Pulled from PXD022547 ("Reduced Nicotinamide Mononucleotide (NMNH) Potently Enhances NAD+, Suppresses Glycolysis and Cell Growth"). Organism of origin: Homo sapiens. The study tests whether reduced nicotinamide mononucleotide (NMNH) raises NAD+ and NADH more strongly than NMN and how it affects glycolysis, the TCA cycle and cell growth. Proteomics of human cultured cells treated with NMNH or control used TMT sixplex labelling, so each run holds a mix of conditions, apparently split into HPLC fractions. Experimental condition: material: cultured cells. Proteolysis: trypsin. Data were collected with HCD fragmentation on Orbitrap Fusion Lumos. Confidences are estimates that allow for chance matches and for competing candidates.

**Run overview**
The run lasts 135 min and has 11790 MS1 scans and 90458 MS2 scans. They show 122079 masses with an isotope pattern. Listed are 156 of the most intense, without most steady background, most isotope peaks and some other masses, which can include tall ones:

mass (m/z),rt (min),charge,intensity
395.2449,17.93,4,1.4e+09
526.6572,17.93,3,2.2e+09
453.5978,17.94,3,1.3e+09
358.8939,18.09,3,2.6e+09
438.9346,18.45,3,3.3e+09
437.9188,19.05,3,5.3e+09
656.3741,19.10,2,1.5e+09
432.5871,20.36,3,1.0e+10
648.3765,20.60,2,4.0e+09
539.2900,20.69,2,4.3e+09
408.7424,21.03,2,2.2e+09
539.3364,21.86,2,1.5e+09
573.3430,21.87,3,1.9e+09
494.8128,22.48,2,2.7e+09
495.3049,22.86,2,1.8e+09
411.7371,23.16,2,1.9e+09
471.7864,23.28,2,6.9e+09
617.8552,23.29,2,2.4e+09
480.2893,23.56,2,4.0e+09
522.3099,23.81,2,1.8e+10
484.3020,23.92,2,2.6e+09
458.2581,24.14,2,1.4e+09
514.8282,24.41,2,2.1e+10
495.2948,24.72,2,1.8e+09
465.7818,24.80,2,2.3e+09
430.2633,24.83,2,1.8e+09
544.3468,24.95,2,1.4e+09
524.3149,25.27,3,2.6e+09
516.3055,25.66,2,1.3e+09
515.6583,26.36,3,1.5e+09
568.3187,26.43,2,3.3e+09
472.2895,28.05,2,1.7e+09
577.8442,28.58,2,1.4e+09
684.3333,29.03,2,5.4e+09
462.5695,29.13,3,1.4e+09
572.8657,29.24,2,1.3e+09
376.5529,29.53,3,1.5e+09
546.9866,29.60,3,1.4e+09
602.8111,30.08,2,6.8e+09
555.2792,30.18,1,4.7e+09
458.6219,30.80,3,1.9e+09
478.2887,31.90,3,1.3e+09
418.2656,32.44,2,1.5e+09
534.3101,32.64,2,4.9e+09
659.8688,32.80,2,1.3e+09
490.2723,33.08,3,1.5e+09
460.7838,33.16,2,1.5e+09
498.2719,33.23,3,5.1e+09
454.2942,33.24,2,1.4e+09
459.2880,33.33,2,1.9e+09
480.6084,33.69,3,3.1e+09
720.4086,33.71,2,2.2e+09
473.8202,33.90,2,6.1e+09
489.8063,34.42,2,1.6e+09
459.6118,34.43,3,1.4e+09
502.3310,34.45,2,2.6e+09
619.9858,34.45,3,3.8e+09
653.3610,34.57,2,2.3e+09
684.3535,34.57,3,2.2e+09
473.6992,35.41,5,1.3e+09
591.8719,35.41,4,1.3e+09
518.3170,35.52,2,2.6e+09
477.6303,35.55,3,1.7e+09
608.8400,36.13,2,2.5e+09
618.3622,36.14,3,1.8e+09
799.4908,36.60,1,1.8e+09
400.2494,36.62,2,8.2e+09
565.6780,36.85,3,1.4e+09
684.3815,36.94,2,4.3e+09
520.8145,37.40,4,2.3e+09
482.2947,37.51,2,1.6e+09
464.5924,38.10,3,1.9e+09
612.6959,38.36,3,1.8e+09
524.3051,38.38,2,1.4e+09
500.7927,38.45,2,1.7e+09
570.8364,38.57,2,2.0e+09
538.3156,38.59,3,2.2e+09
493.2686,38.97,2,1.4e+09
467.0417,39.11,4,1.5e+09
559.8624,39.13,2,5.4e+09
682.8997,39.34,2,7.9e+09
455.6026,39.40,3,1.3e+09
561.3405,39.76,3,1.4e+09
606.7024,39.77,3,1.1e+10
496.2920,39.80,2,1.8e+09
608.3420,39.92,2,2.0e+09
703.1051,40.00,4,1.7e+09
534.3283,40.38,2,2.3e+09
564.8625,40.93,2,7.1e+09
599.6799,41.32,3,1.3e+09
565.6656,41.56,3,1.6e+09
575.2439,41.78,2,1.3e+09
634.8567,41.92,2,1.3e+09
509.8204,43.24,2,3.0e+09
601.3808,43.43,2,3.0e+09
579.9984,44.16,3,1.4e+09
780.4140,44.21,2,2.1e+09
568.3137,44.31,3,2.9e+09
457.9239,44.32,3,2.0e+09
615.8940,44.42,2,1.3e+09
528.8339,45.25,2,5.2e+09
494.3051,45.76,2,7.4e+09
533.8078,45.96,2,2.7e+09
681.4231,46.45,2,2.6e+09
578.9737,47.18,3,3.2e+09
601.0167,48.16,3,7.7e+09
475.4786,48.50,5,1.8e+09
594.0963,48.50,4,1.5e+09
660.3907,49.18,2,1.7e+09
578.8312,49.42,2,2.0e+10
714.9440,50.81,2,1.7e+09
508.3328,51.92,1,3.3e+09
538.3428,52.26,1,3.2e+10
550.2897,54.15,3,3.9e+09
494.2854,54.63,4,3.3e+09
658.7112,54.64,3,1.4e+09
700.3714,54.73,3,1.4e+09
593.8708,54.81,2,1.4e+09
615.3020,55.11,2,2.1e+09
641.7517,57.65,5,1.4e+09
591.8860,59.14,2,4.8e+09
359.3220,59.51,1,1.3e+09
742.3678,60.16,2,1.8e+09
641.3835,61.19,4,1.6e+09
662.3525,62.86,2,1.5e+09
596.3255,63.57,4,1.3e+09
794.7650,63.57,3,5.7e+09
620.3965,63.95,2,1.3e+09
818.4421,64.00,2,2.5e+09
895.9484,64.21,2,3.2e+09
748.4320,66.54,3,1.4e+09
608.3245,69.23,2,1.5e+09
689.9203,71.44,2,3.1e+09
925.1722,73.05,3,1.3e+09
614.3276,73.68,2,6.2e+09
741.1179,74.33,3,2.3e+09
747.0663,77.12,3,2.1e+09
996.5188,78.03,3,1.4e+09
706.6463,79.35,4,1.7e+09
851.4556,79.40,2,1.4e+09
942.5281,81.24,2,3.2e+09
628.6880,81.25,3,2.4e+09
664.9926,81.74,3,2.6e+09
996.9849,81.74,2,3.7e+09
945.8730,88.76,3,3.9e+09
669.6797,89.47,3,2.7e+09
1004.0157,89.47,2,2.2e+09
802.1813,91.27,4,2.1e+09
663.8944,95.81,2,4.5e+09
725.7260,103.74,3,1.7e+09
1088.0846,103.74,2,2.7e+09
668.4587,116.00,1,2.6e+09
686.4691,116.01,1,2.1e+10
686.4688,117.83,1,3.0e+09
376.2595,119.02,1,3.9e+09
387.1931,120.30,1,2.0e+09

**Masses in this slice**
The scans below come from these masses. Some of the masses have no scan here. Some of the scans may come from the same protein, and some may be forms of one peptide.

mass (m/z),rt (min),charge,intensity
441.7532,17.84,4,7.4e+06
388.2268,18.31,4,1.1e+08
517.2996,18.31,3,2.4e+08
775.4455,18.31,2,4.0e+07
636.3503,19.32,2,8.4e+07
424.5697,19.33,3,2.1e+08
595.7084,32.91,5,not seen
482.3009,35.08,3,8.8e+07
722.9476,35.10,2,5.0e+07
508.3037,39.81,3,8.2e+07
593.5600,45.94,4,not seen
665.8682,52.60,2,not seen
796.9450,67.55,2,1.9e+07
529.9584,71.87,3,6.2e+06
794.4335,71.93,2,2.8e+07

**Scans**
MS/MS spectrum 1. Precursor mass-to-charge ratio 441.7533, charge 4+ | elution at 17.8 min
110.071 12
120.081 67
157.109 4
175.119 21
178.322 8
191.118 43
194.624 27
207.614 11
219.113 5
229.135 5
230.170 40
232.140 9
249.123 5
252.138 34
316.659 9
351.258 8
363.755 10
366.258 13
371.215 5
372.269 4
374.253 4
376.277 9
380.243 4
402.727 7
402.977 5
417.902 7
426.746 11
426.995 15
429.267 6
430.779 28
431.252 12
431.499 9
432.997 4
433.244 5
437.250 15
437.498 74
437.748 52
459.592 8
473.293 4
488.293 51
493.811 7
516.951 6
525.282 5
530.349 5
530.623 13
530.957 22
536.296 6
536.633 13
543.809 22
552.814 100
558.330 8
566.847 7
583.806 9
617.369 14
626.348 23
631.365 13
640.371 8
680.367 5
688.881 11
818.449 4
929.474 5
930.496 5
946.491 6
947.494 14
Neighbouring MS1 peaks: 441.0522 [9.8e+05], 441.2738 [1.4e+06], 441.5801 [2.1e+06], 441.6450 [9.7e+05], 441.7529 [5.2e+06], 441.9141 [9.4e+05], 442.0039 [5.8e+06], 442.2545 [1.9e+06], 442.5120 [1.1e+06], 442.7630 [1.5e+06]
Peak assignments: y1+ +R = 175.119, y2+ +G = 232.140, y3++ +R = 194.624, y4++ +N[Deamidated] = 252.138, y5++ +E = 316.659, b2++ +[TMT6plex]-K[TMT6plex]R = 372.269, b5++ +PYE = 566.847, b6++ +E = 631.365, b7++ +N[Deamidated] = 688.881, b7+++ = 459.592, y1-H2O+ = 157.109, y3-NH3+ = 371.215, b2-NH3++ = 363.755, b4-NH3++ = 493.811, b5-NH3++ = 558.330, b7-NH3++ = 680.367, precursor-H2O++++ = 437.250, precursor-NH3++++ = 437.498, intact tag = 230.170, precursor-NH3++++ M+1 = 437.748
Proposed sequence: [TMT6plex]-K[TMT6plex]RPYEEN[Deamidated]RGR (high, 99%)
Protein: Heterogeneous nuclear ribonucleoprotein U-like protein 1 (HNRNPUL1, Q9BUJ2)

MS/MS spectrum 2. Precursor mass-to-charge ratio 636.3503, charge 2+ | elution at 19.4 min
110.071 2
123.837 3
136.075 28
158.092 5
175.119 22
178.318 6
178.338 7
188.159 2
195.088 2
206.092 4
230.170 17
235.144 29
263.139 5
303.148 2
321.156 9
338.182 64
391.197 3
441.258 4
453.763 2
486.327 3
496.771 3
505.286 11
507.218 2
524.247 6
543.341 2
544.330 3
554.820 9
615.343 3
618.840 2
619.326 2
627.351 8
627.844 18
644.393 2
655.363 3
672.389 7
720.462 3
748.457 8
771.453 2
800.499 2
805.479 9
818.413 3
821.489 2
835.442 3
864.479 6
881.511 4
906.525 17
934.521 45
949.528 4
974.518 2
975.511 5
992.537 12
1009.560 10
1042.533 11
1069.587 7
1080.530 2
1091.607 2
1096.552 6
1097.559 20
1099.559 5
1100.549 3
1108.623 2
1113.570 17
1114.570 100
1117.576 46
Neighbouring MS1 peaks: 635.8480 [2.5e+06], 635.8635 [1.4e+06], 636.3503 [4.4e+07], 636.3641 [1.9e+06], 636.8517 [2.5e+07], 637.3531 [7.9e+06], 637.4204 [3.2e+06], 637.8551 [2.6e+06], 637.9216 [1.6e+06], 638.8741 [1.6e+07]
Peak assignments: y1+ +R = 175.119, y2+ +Y = 338.182, y4+ +GE = 524.247, y5+ +K[TMT6plex] = 881.511, y5++ = 441.258, y6+ +Q = 1009.560, y6++ = 505.286, y7+ +V = 1108.623, y7++ = 554.820, b2+ +YV = 263.139, b3+ +Q = 391.197, b4+ +K[TMT6plex] = 748.457, b5+ +G = 805.479, b6+ +E = 934.521, y1-NH3+ = 158.092, y2-NH3+ = 321.156, y4-NH3+ = 507.218, y5-NH3+ = 864.479, y6-NH3+ = 992.537, y6-NH3++ = 496.771, y7-NH3+ = 1091.607, a2+ = 235.144, a4+ = 720.462, a6+ = 906.525, precursor-H2O++ = 627.351, precursor-NH3++ = 627.844, QK[TMT6plex] internal = 486.327, K[TMT6plex]GE internal = 544.330, QK[TMT6plex]GE internal = 672.389, imm Y = 136.075, intact tag = 230.170
Proposed sequence: YVQK[TMT6plex]GEYR (high, 99%)
Protein: CD44 antigen (CD44, P16070)

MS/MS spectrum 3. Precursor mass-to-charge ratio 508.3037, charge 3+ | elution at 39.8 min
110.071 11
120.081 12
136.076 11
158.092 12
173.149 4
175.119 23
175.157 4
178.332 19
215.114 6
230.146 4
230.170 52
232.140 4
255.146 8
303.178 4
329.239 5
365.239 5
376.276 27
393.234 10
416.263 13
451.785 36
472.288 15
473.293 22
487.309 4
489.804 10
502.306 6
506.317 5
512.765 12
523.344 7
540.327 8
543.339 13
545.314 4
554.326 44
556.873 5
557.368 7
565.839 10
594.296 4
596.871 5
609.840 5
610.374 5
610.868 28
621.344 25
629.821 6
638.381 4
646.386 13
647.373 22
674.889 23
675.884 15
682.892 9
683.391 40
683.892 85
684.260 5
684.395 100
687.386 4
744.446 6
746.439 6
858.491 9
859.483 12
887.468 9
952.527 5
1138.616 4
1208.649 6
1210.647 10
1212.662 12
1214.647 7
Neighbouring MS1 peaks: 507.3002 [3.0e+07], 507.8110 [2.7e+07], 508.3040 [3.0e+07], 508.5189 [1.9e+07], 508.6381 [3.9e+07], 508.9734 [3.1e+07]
Peak assignments: y1+ +R = 175.119, y2+ +G = 232.140, y3+ +A = 303.178, y4+ +L = 416.263, y6++ +K[TMT6plex]E = 451.785, y8++ +LD = 565.839, b1+ +[TMT6plex]-Y = 393.234, b2+ +L = 506.317, b3+ +D = 621.344, b4++ +K[TMT6plex] = 489.804, b5++ +E = 554.326, b6++ +L = 610.868, b7++ +A = 646.386, y1-NH3+ = 158.092, y2-NH3+ = 215.114, a1+ = 365.239, imm Y = 136.076, intact tag = 230.170
Proposed sequence: [TMT6plex]-YLDK[TMT6plex]ELAGR (high, 99%)
Protein: Golgi-associated PDZ and coiled-coil motif-containing protein (GOPC, Q9HD26)

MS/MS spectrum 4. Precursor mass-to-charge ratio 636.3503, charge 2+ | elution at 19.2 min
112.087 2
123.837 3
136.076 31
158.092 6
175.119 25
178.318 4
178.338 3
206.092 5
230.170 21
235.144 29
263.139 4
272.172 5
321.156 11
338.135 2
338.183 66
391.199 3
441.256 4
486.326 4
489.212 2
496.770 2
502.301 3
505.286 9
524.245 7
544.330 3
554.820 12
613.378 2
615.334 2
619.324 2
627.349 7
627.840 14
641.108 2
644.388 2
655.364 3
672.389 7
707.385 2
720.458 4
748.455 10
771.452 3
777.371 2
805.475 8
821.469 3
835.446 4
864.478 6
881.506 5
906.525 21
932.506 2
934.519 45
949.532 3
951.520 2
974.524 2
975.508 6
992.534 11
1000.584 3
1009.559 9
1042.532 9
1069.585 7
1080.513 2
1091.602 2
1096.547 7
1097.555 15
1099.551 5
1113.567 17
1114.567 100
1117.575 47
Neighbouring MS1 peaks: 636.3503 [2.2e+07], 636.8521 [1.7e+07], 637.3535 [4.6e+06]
Same precursor as scan 2 and at about the same time. Shared peaks include scan 2's y1+, y2+, y4+, y5+, y5++, y6+, y6++ and y7++.
Peak assignments: y1+ +R = 175.119, y2+ +Y = 338.183, y4+ +GE = 524.245, y5+ +K[TMT6plex] = 881.506, y5++ = 441.256, y6+ +Q = 1009.559, y6++ = 505.286, y7++ +V = 554.820, b2+ +YV = 263.139, b3+ +Q = 391.199, b4+ +K[TMT6plex] = 748.455, b5+ +G = 805.475, b6+ +E = 934.519, y1-NH3+ = 158.092, y2-NH3+ = 321.156, y5-NH3+ = 864.478, y6-NH3+ = 992.534, y6-NH3++ = 496.770, y7-NH3+ = 1091.602, a2+ = 235.144, a4+ = 720.458, a6+ = 906.525, precursor-H2O++ = 627.349, precursor-NH3++ = 627.840, QK[TMT6plex] internal = 486.326, K[TMT6plex]GE internal = 544.330, QK[TMT6plex]GE internal = 672.389, imm R-NH3 = 112.087, imm Y = 136.076, intact tag = 230.170
Proposed sequence: YVQK[TMT6plex]GEYR (high, 99%)
Protein: CD44 antigen (CD44, P16070)

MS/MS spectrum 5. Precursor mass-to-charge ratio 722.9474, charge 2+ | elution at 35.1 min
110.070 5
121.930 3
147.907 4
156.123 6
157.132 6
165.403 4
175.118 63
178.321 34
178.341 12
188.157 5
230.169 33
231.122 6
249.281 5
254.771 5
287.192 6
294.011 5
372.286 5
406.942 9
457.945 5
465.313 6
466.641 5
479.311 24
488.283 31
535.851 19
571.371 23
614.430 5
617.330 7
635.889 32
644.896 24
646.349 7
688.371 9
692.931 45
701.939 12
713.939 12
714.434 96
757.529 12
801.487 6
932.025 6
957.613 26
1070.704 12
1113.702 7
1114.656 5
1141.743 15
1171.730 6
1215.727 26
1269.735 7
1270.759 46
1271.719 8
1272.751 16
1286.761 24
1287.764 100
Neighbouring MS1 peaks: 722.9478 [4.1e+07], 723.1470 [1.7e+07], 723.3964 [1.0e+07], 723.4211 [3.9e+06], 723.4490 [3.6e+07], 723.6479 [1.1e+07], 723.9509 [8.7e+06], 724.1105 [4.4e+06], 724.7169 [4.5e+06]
Peak assignments: y1+ +R = 175.118, y4+ +LAE = 488.283, y5+ +E = 617.330, y6+ +A = 688.371, b1+ +[TMT6plex]-G = 287.192, b3+ +LK[TMT6plex] = 757.529, b5+ +AE = 957.613, b5++ = 479.311, b6+ +L = 1070.704, b6++ = 535.851, b7+ +A = 1141.743, b7++ = 571.371, b8+ +E = 1270.759, b8++ = 635.889, a2+ = 372.286, precursor-H2O++ = 713.939, precursor-NH3++ = 714.434, intact tag = 230.169
Proposed sequence: [TMT6plex]-GLK[TMT6plex]AELAER (high, 99%)
Protein: Heterogeneous nuclear ribonucleoprotein U-like protein 1 (HNRNPUL1, Q9BUJ2)

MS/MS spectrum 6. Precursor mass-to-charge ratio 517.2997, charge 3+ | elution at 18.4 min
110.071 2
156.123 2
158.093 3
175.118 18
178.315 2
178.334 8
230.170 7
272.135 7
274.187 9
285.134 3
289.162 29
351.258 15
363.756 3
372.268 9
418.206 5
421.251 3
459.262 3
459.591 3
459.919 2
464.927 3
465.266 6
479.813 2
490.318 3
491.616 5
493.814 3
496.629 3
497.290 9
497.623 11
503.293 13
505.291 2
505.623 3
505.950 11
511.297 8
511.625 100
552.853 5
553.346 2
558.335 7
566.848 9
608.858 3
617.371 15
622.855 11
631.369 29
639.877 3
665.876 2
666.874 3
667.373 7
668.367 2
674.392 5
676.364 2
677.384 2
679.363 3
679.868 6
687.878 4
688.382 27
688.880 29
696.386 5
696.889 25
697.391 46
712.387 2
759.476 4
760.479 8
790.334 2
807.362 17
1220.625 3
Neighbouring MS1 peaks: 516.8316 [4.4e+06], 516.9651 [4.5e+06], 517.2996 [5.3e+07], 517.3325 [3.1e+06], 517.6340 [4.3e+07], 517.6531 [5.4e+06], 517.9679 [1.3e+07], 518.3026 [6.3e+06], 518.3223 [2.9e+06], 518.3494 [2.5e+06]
Relative to scan 1, the neutral mass is about 214.11 Da lighter. The peaks in common include that scan's b2++, b5++, b6++ and y1+.
Peak assignments: y1+ +R = 175.118, y2+ +N = 289.162, y3+ +E = 418.206, y6+ +PYE = 807.362, b2++ +[TMT6plex]-K[TMT6plex]R = 372.268, b5++ +PYE = 566.848, b6++ +E = 631.369, y1-NH3+ = 158.093, y2-NH3+ = 272.135, y6-NH3+ = 790.334, b2-NH3++ = 363.756, b4-NH3++ = 493.814, b5-NH3++ = 558.335, b6-NH3++ = 622.855, precursor-H2O+++ = 511.297, precursor-NH3+++ = 511.625, intact tag = 230.170
Proposed sequence: [TMT6plex]-K[TMT6plex]RPYEENR (fairly high, 95%)
Protein: Heterogeneous nuclear ribonucleoprotein U-like protein 1 (HNRNPUL1, Q9BUJ2)

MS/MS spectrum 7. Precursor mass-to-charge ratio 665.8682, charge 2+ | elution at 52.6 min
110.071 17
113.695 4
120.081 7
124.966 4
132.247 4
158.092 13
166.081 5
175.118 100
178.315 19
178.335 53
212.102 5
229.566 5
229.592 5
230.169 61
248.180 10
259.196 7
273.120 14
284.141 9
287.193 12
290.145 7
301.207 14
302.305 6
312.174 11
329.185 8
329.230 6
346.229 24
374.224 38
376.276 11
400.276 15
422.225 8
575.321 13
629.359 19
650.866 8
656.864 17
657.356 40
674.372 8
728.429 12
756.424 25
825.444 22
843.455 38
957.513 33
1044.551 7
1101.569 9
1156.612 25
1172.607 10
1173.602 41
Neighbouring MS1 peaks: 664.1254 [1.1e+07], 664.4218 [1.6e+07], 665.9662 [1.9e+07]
Peak assignments: y1+ +R = 175.118, y2+ +D = 290.145, y5+ +SVV = 575.321, y6+ +V = 674.372, y8+ +PW = 957.513, y9+ +S = 1044.551, b1+ +[TMT6plex]-G = 287.193, b2+ +S = 374.224, b4+ +PW = 657.356, b5+ +V = 756.424, b6+ +S = 843.455, b9+ +VVD = 1156.612, y1-NH3+ = 158.092, y2-NH3+ = 273.120, y6-NH3++ = 329.185, y7-NH3++ = 422.225, b6-H2O+ = 825.444, a1+ = 259.196, a2+ = 346.229, a4+ = 629.359, a5+ = 728.429, precursor-H2O++ = 656.864, PW internal = 284.141, intact tag = 230.169
Proposed sequence: [TMT6plex]-GSPWVSVVDR (high, 99%)
Protein: DNA-3-methyladenine glycosylase (MPG, P29372)

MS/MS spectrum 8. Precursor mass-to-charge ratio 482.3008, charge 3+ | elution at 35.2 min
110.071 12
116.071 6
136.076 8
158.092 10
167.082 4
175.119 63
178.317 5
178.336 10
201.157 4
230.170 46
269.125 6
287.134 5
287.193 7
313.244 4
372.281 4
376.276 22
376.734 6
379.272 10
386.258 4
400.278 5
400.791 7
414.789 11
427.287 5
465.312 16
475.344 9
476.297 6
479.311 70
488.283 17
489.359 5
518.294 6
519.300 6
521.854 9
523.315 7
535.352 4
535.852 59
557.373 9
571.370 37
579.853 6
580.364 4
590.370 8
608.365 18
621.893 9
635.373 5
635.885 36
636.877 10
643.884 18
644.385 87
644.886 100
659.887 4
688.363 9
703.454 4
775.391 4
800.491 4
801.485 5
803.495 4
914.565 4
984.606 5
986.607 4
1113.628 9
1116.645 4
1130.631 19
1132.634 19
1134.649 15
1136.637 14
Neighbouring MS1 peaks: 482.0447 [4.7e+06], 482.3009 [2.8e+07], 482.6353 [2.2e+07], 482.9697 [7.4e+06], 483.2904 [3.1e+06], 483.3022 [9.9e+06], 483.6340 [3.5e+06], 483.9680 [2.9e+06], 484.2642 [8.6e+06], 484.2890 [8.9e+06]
Same neutral mass as scan 5, in a different charge state and at about the same time. Shared peaks include scan 5's b1+, b5++, b6++, b7++, b8++, y1+, y4+ and y6+.
Peak assignments: y1+ +R = 175.119, y4+ +LAE = 488.283, y6+ +AE = 688.363, y7++ +K[TMT6plex] = 523.315, y8++ +L = 579.853, b1+ +[TMT6plex]-G = 287.193, b2+ +L = 400.278, b3++ +K[TMT6plex] = 379.272, b4++ +A = 414.789, b5++ +E = 479.311, b6++ +L = 535.852, b7++ +A = 571.370, b8++ +E = 635.885, y1-NH3+ = 158.092, y2-NH3+ = 287.134, a2+ = 372.281, precursor-H2O+++ = 476.297, intact tag = 230.170
Proposed sequence: [TMT6plex]-GLK[TMT6plex]AELAER (high, 99%)
Protein: Heterogeneous nuclear ribonucleoprotein U-like protein 1 (HNRNPUL1, Q9BUJ2)

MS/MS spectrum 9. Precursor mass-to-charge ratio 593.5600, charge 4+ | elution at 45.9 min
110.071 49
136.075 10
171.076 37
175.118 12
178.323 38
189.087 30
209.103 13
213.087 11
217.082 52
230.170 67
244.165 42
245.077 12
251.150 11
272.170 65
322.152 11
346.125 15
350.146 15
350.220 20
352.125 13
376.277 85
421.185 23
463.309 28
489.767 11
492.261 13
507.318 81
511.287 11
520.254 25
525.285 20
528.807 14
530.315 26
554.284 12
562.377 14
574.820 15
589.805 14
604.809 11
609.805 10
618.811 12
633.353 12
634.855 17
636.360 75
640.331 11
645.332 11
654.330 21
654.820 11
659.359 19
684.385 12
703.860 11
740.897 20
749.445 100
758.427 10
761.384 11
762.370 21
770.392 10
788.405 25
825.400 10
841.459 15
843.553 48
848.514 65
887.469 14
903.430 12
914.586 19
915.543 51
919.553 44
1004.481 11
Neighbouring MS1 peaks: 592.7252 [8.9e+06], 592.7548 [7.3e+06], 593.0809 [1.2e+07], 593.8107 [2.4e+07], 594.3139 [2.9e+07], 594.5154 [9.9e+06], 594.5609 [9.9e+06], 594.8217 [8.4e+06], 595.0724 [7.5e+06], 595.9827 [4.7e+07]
Peak assignments: y1+ +K[TMT6plex] = 376.277, y2+ +M = 507.318, y3+ +E = 636.360, y4+ +L = 749.445, y5+ +V = 848.514, y6+ +A = 919.553, y7++ +H = 528.807, y9++ +PD = 634.855, y10++ +V = 684.385, b2+ +TD = 217.082, b3+ +E = 346.125, b7+ = 1004.481, b12++ = 762.370, a2+ = 189.087, HA internal = 209.103, PD internal = 213.087, DE internal = 245.077, PDH internal = 350.146, PDHA internal = 421.185, PDHAV internal = 520.254, GK[TMT6plex]D internal = 530.315, EGK[TMT6plex]D internal = 659.359, imm H = 110.071, intact tag = 230.170
Proposed sequence: TDEEGK[TMT6plex]DVPDHAVLEMK[TMT6plex] (high, 99%)
Protein: Heterogeneous nuclear ribonucleoprotein U-like protein 1 (HNRNPUL1, Q9BUJ2)

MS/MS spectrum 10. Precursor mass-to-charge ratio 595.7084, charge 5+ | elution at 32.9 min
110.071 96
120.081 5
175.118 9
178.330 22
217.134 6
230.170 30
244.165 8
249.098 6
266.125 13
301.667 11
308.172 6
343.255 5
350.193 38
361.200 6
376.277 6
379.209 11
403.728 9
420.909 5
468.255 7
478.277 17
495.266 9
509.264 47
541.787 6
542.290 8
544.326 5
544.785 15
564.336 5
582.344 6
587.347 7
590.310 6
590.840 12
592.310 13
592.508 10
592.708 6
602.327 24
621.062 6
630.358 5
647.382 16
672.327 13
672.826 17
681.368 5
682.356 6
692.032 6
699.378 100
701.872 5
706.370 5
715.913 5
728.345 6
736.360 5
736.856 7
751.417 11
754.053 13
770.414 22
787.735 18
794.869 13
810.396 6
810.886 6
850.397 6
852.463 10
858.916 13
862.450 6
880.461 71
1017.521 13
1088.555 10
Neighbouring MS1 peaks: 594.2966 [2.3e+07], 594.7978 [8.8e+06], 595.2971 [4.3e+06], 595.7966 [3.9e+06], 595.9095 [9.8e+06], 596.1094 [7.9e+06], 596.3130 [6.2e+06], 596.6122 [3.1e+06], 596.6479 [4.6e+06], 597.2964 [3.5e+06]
Peak assignments: y1+ +R = 175.118, y5++ = 403.728, y6++ +E = 468.255, y7++ +F = 541.787, y8++ +T = 592.310, y9++ +C[Carbamidomethyl] = 672.327, y10++ +Q = 736.360, b2+ +HQ = 266.125, b3+ +L = 379.209, b4+ +V = 478.277, b5++ +H = 308.172, b9++ = 630.358, b2-NH3+ = 249.098, b3-H2O+ = 361.200, imm H = 110.071, imm F = 120.081, intact tag = 230.170, y7++ M+1 = 542.290, y9++ M+1 = 672.826, y10++ M+1 = 736.856
Proposed sequence: HQLVHTGEK[TMT6plex]PFQC[Carbamidomethyl]TFEGC[Carbamidomethyl]GK[TMT6plex]R (high, 99%)
Protein: Transcriptional repressor protein YY1 (YY1, P25490) (or a close relative)

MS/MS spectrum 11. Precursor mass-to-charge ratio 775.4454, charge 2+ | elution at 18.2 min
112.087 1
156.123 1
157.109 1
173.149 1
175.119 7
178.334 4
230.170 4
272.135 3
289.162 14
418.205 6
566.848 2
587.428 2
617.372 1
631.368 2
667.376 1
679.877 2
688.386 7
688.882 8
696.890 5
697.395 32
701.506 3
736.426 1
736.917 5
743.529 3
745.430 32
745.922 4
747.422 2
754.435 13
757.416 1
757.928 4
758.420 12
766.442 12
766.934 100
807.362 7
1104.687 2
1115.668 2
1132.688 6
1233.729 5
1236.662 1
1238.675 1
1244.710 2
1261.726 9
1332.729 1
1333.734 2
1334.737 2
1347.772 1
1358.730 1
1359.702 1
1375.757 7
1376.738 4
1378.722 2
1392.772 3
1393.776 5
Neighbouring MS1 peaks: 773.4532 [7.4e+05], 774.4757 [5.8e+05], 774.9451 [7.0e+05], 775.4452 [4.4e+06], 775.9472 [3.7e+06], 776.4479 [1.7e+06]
Same neutral mass as scan 6, in a different charge state and at about the same time. Shared peaks include that scan's b5++, b6++, y1+, y2+, y3+ and y6+.
Peak assignments: y1+ +R = 175.119, y2+ +N = 289.162, y3+ +E = 418.205, y6+ +PYE = 807.362, b1+ +[TMT6plex]-K[TMT6plex] = 587.428, b2+ +R = 743.529, b5+ +PYE = 1132.688, b5++ = 566.848, b6+ +E = 1261.726, b6++ = 631.368, b7++ +N = 688.386, y1-H2O+ = 157.109, y2-NH3+ = 272.135, b5-NH3+ = 1115.668, b6-NH3+ = 1244.710, b7-NH3++ = 679.877, a5+ = 1104.687, a6+ = 1233.729, precursor-H2O++ = 766.442, precursor-NH3++ = 766.934, imm R-NH3 = 112.087, intact tag = 230.170, b7++ M+1 = 688.882
Proposed sequence: [TMT6plex]-K[TMT6plex]RPYEENR (high, 99%)
Protein: Heterogeneous nuclear ribonucleoprotein U-like protein 1 (HNRNPUL1, Q9BUJ2)

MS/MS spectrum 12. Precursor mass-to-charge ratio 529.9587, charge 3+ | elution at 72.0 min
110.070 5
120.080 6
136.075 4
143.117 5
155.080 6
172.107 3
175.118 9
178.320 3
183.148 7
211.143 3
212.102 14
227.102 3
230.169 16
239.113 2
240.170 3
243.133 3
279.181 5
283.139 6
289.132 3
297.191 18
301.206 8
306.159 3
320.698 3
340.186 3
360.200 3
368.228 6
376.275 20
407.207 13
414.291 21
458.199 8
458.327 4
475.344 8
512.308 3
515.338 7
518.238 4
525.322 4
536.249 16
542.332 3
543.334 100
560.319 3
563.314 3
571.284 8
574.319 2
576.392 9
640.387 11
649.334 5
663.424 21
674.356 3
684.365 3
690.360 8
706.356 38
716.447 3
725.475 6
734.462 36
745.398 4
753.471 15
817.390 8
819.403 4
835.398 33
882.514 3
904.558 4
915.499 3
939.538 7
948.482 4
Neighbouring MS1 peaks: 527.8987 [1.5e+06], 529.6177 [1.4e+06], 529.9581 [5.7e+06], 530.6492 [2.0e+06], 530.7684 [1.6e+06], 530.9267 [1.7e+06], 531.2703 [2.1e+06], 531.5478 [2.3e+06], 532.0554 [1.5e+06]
Peak assignments: y1+ +R = 175.118, y2+ +M = 306.159, y3+ +T = 407.207, y4+ +E = 536.249, y5+ +L = 649.334, y6+ +G = 706.356, y7+ +E = 835.398, y8+ +L = 948.482, b1+ +[TMT6plex]-A = 301.206, b2+ +L = 414.291, b3+ +E = 543.334, b4+ +P = 640.387, b5+ +L = 753.471, b6+ +E = 882.514, b7+ +G = 939.538, y2-NH3+ = 289.132, y4-H2O+ = 518.238, y7-H2O+ = 817.390, b3-H2O+ = 525.322, a3+ = 515.338, a5+ = 725.475, PL-CO internal = 183.148, PL internal = 211.143, EP internal = 227.102, LE internal = 243.133, LEP internal = 340.186, intact tag = 230.169
Proposed sequence: [TMT6plex]-ALEPLEGLETMR (high, 99%)
Protein: DNA-3-methyladenine glycosylase (MPG, P29372)

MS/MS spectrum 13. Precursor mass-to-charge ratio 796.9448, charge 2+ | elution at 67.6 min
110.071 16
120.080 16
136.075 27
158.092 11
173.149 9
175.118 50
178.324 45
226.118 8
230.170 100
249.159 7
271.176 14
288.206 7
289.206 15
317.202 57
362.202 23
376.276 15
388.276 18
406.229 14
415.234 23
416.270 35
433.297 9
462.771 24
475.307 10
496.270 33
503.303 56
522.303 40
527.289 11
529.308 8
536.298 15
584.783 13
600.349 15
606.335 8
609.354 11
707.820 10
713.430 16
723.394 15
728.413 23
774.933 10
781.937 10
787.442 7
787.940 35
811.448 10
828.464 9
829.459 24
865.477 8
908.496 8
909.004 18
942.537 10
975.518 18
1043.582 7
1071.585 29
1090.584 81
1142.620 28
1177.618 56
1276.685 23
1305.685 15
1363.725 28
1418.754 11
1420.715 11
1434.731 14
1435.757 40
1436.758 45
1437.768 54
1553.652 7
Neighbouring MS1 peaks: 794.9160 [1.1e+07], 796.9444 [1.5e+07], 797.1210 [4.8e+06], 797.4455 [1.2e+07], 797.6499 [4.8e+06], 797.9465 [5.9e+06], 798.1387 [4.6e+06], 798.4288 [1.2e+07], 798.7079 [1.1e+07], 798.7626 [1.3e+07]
Peak assignments: y1+ +R = 175.118, y2+ +I = 288.206, y4+ +AY = 522.303, y7+ +TLE = 865.477, y9+ +PQ = 1090.584, y10+ +S = 1177.618, y11+ +V = 1276.685, b1+ +[TMT6plex]-S = 317.202, b2+ +V = 416.270, b3+ +S = 503.303, b4+ +P = 600.349, b5+ +Q = 728.413, b6+ +T = 829.459, b7+ +L = 942.537, b8+ +E = 1071.585, b9+ +A = 1142.620, b10+ +Y = 1305.685, b11+ +I = 1418.754, y1-NH3+ = 158.092, y2-NH3+ = 271.176, y8-H2O+ = 975.518, b6-H2O+ = 811.448, a1+ = 289.206, a2+ = 388.276, a3+ = 475.307, precursor-H2O++ = 787.940, PQ internal = 226.118, imm Y = 136.075, intact tag = 230.170
Proposed sequence: [TMT6plex]-SVSPQTLEAYIR (high, 99%)
Protein: Spastin (SPAST, Q9UBP0)

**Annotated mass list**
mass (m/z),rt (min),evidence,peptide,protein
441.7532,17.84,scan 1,[TMT6plex]-K[TMT6plex]RPYEEN[Deamidated]RGR,HNRNPUL1
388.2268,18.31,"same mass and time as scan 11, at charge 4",[TMT6plex]-K[TMT6plex]RPYEENR,HNRNPUL1
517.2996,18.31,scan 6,[TMT6plex]-K[TMT6plex]RPYEENR,HNRNPUL1
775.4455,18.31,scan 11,[TMT6plex]-K[TMT6plex]RPYEENR,HNRNPUL1
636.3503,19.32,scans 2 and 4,YVQK[TMT6plex]GEYR,CD44
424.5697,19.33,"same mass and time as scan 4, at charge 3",YVQK[TMT6plex]GEYR,CD44
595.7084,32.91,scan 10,HQLVHTGEK[TMT6plex]PFQC[Carbamidomethyl]TFEGC[Carbamidomethyl]GK[TMT6plex]R,YY1 (or a close relative)
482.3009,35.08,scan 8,[TMT6plex]-GLK[TMT6plex]AELAER,HNRNPUL1
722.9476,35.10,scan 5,[TMT6plex]-GLK[TMT6plex]AELAER,HNRNPUL1
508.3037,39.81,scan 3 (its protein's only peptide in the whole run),[TMT6plex]-YLDK[TMT6plex]ELAGR,GOPC (rests on one peptide)
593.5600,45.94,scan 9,TDEEGK[TMT6plex]DVPDHAVLEMK[TMT6plex],HNRNPUL1
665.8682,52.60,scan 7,[TMT6plex]-GSPWVSVVDR,MPG
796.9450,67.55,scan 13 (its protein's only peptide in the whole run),[TMT6plex]-SVSPQTLEAYIR,SPAST (rests on one peptide)
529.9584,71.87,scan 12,[TMT6plex]-ALEPLEGLETMR,MPG
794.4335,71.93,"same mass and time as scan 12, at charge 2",[TMT6plex]-ALEPLEGLETMR,MPG

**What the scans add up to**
- Scans 1, 5, 6, 8, 9 and 11: 4 peptides of Heterogeneous nuclear ribonucleoprotein U-like protein 1 (HNRNPUL1, Q9BUJ2). These scans cover residues 24-32, 172-181 and 546-562 of its 856 residues.
- Scans 7 and 12: 2 peptides of DNA-3-methyladenine glycosylase (MPG, P29372). These scans cover residues 183-194 and 281-290 of its 298 residues.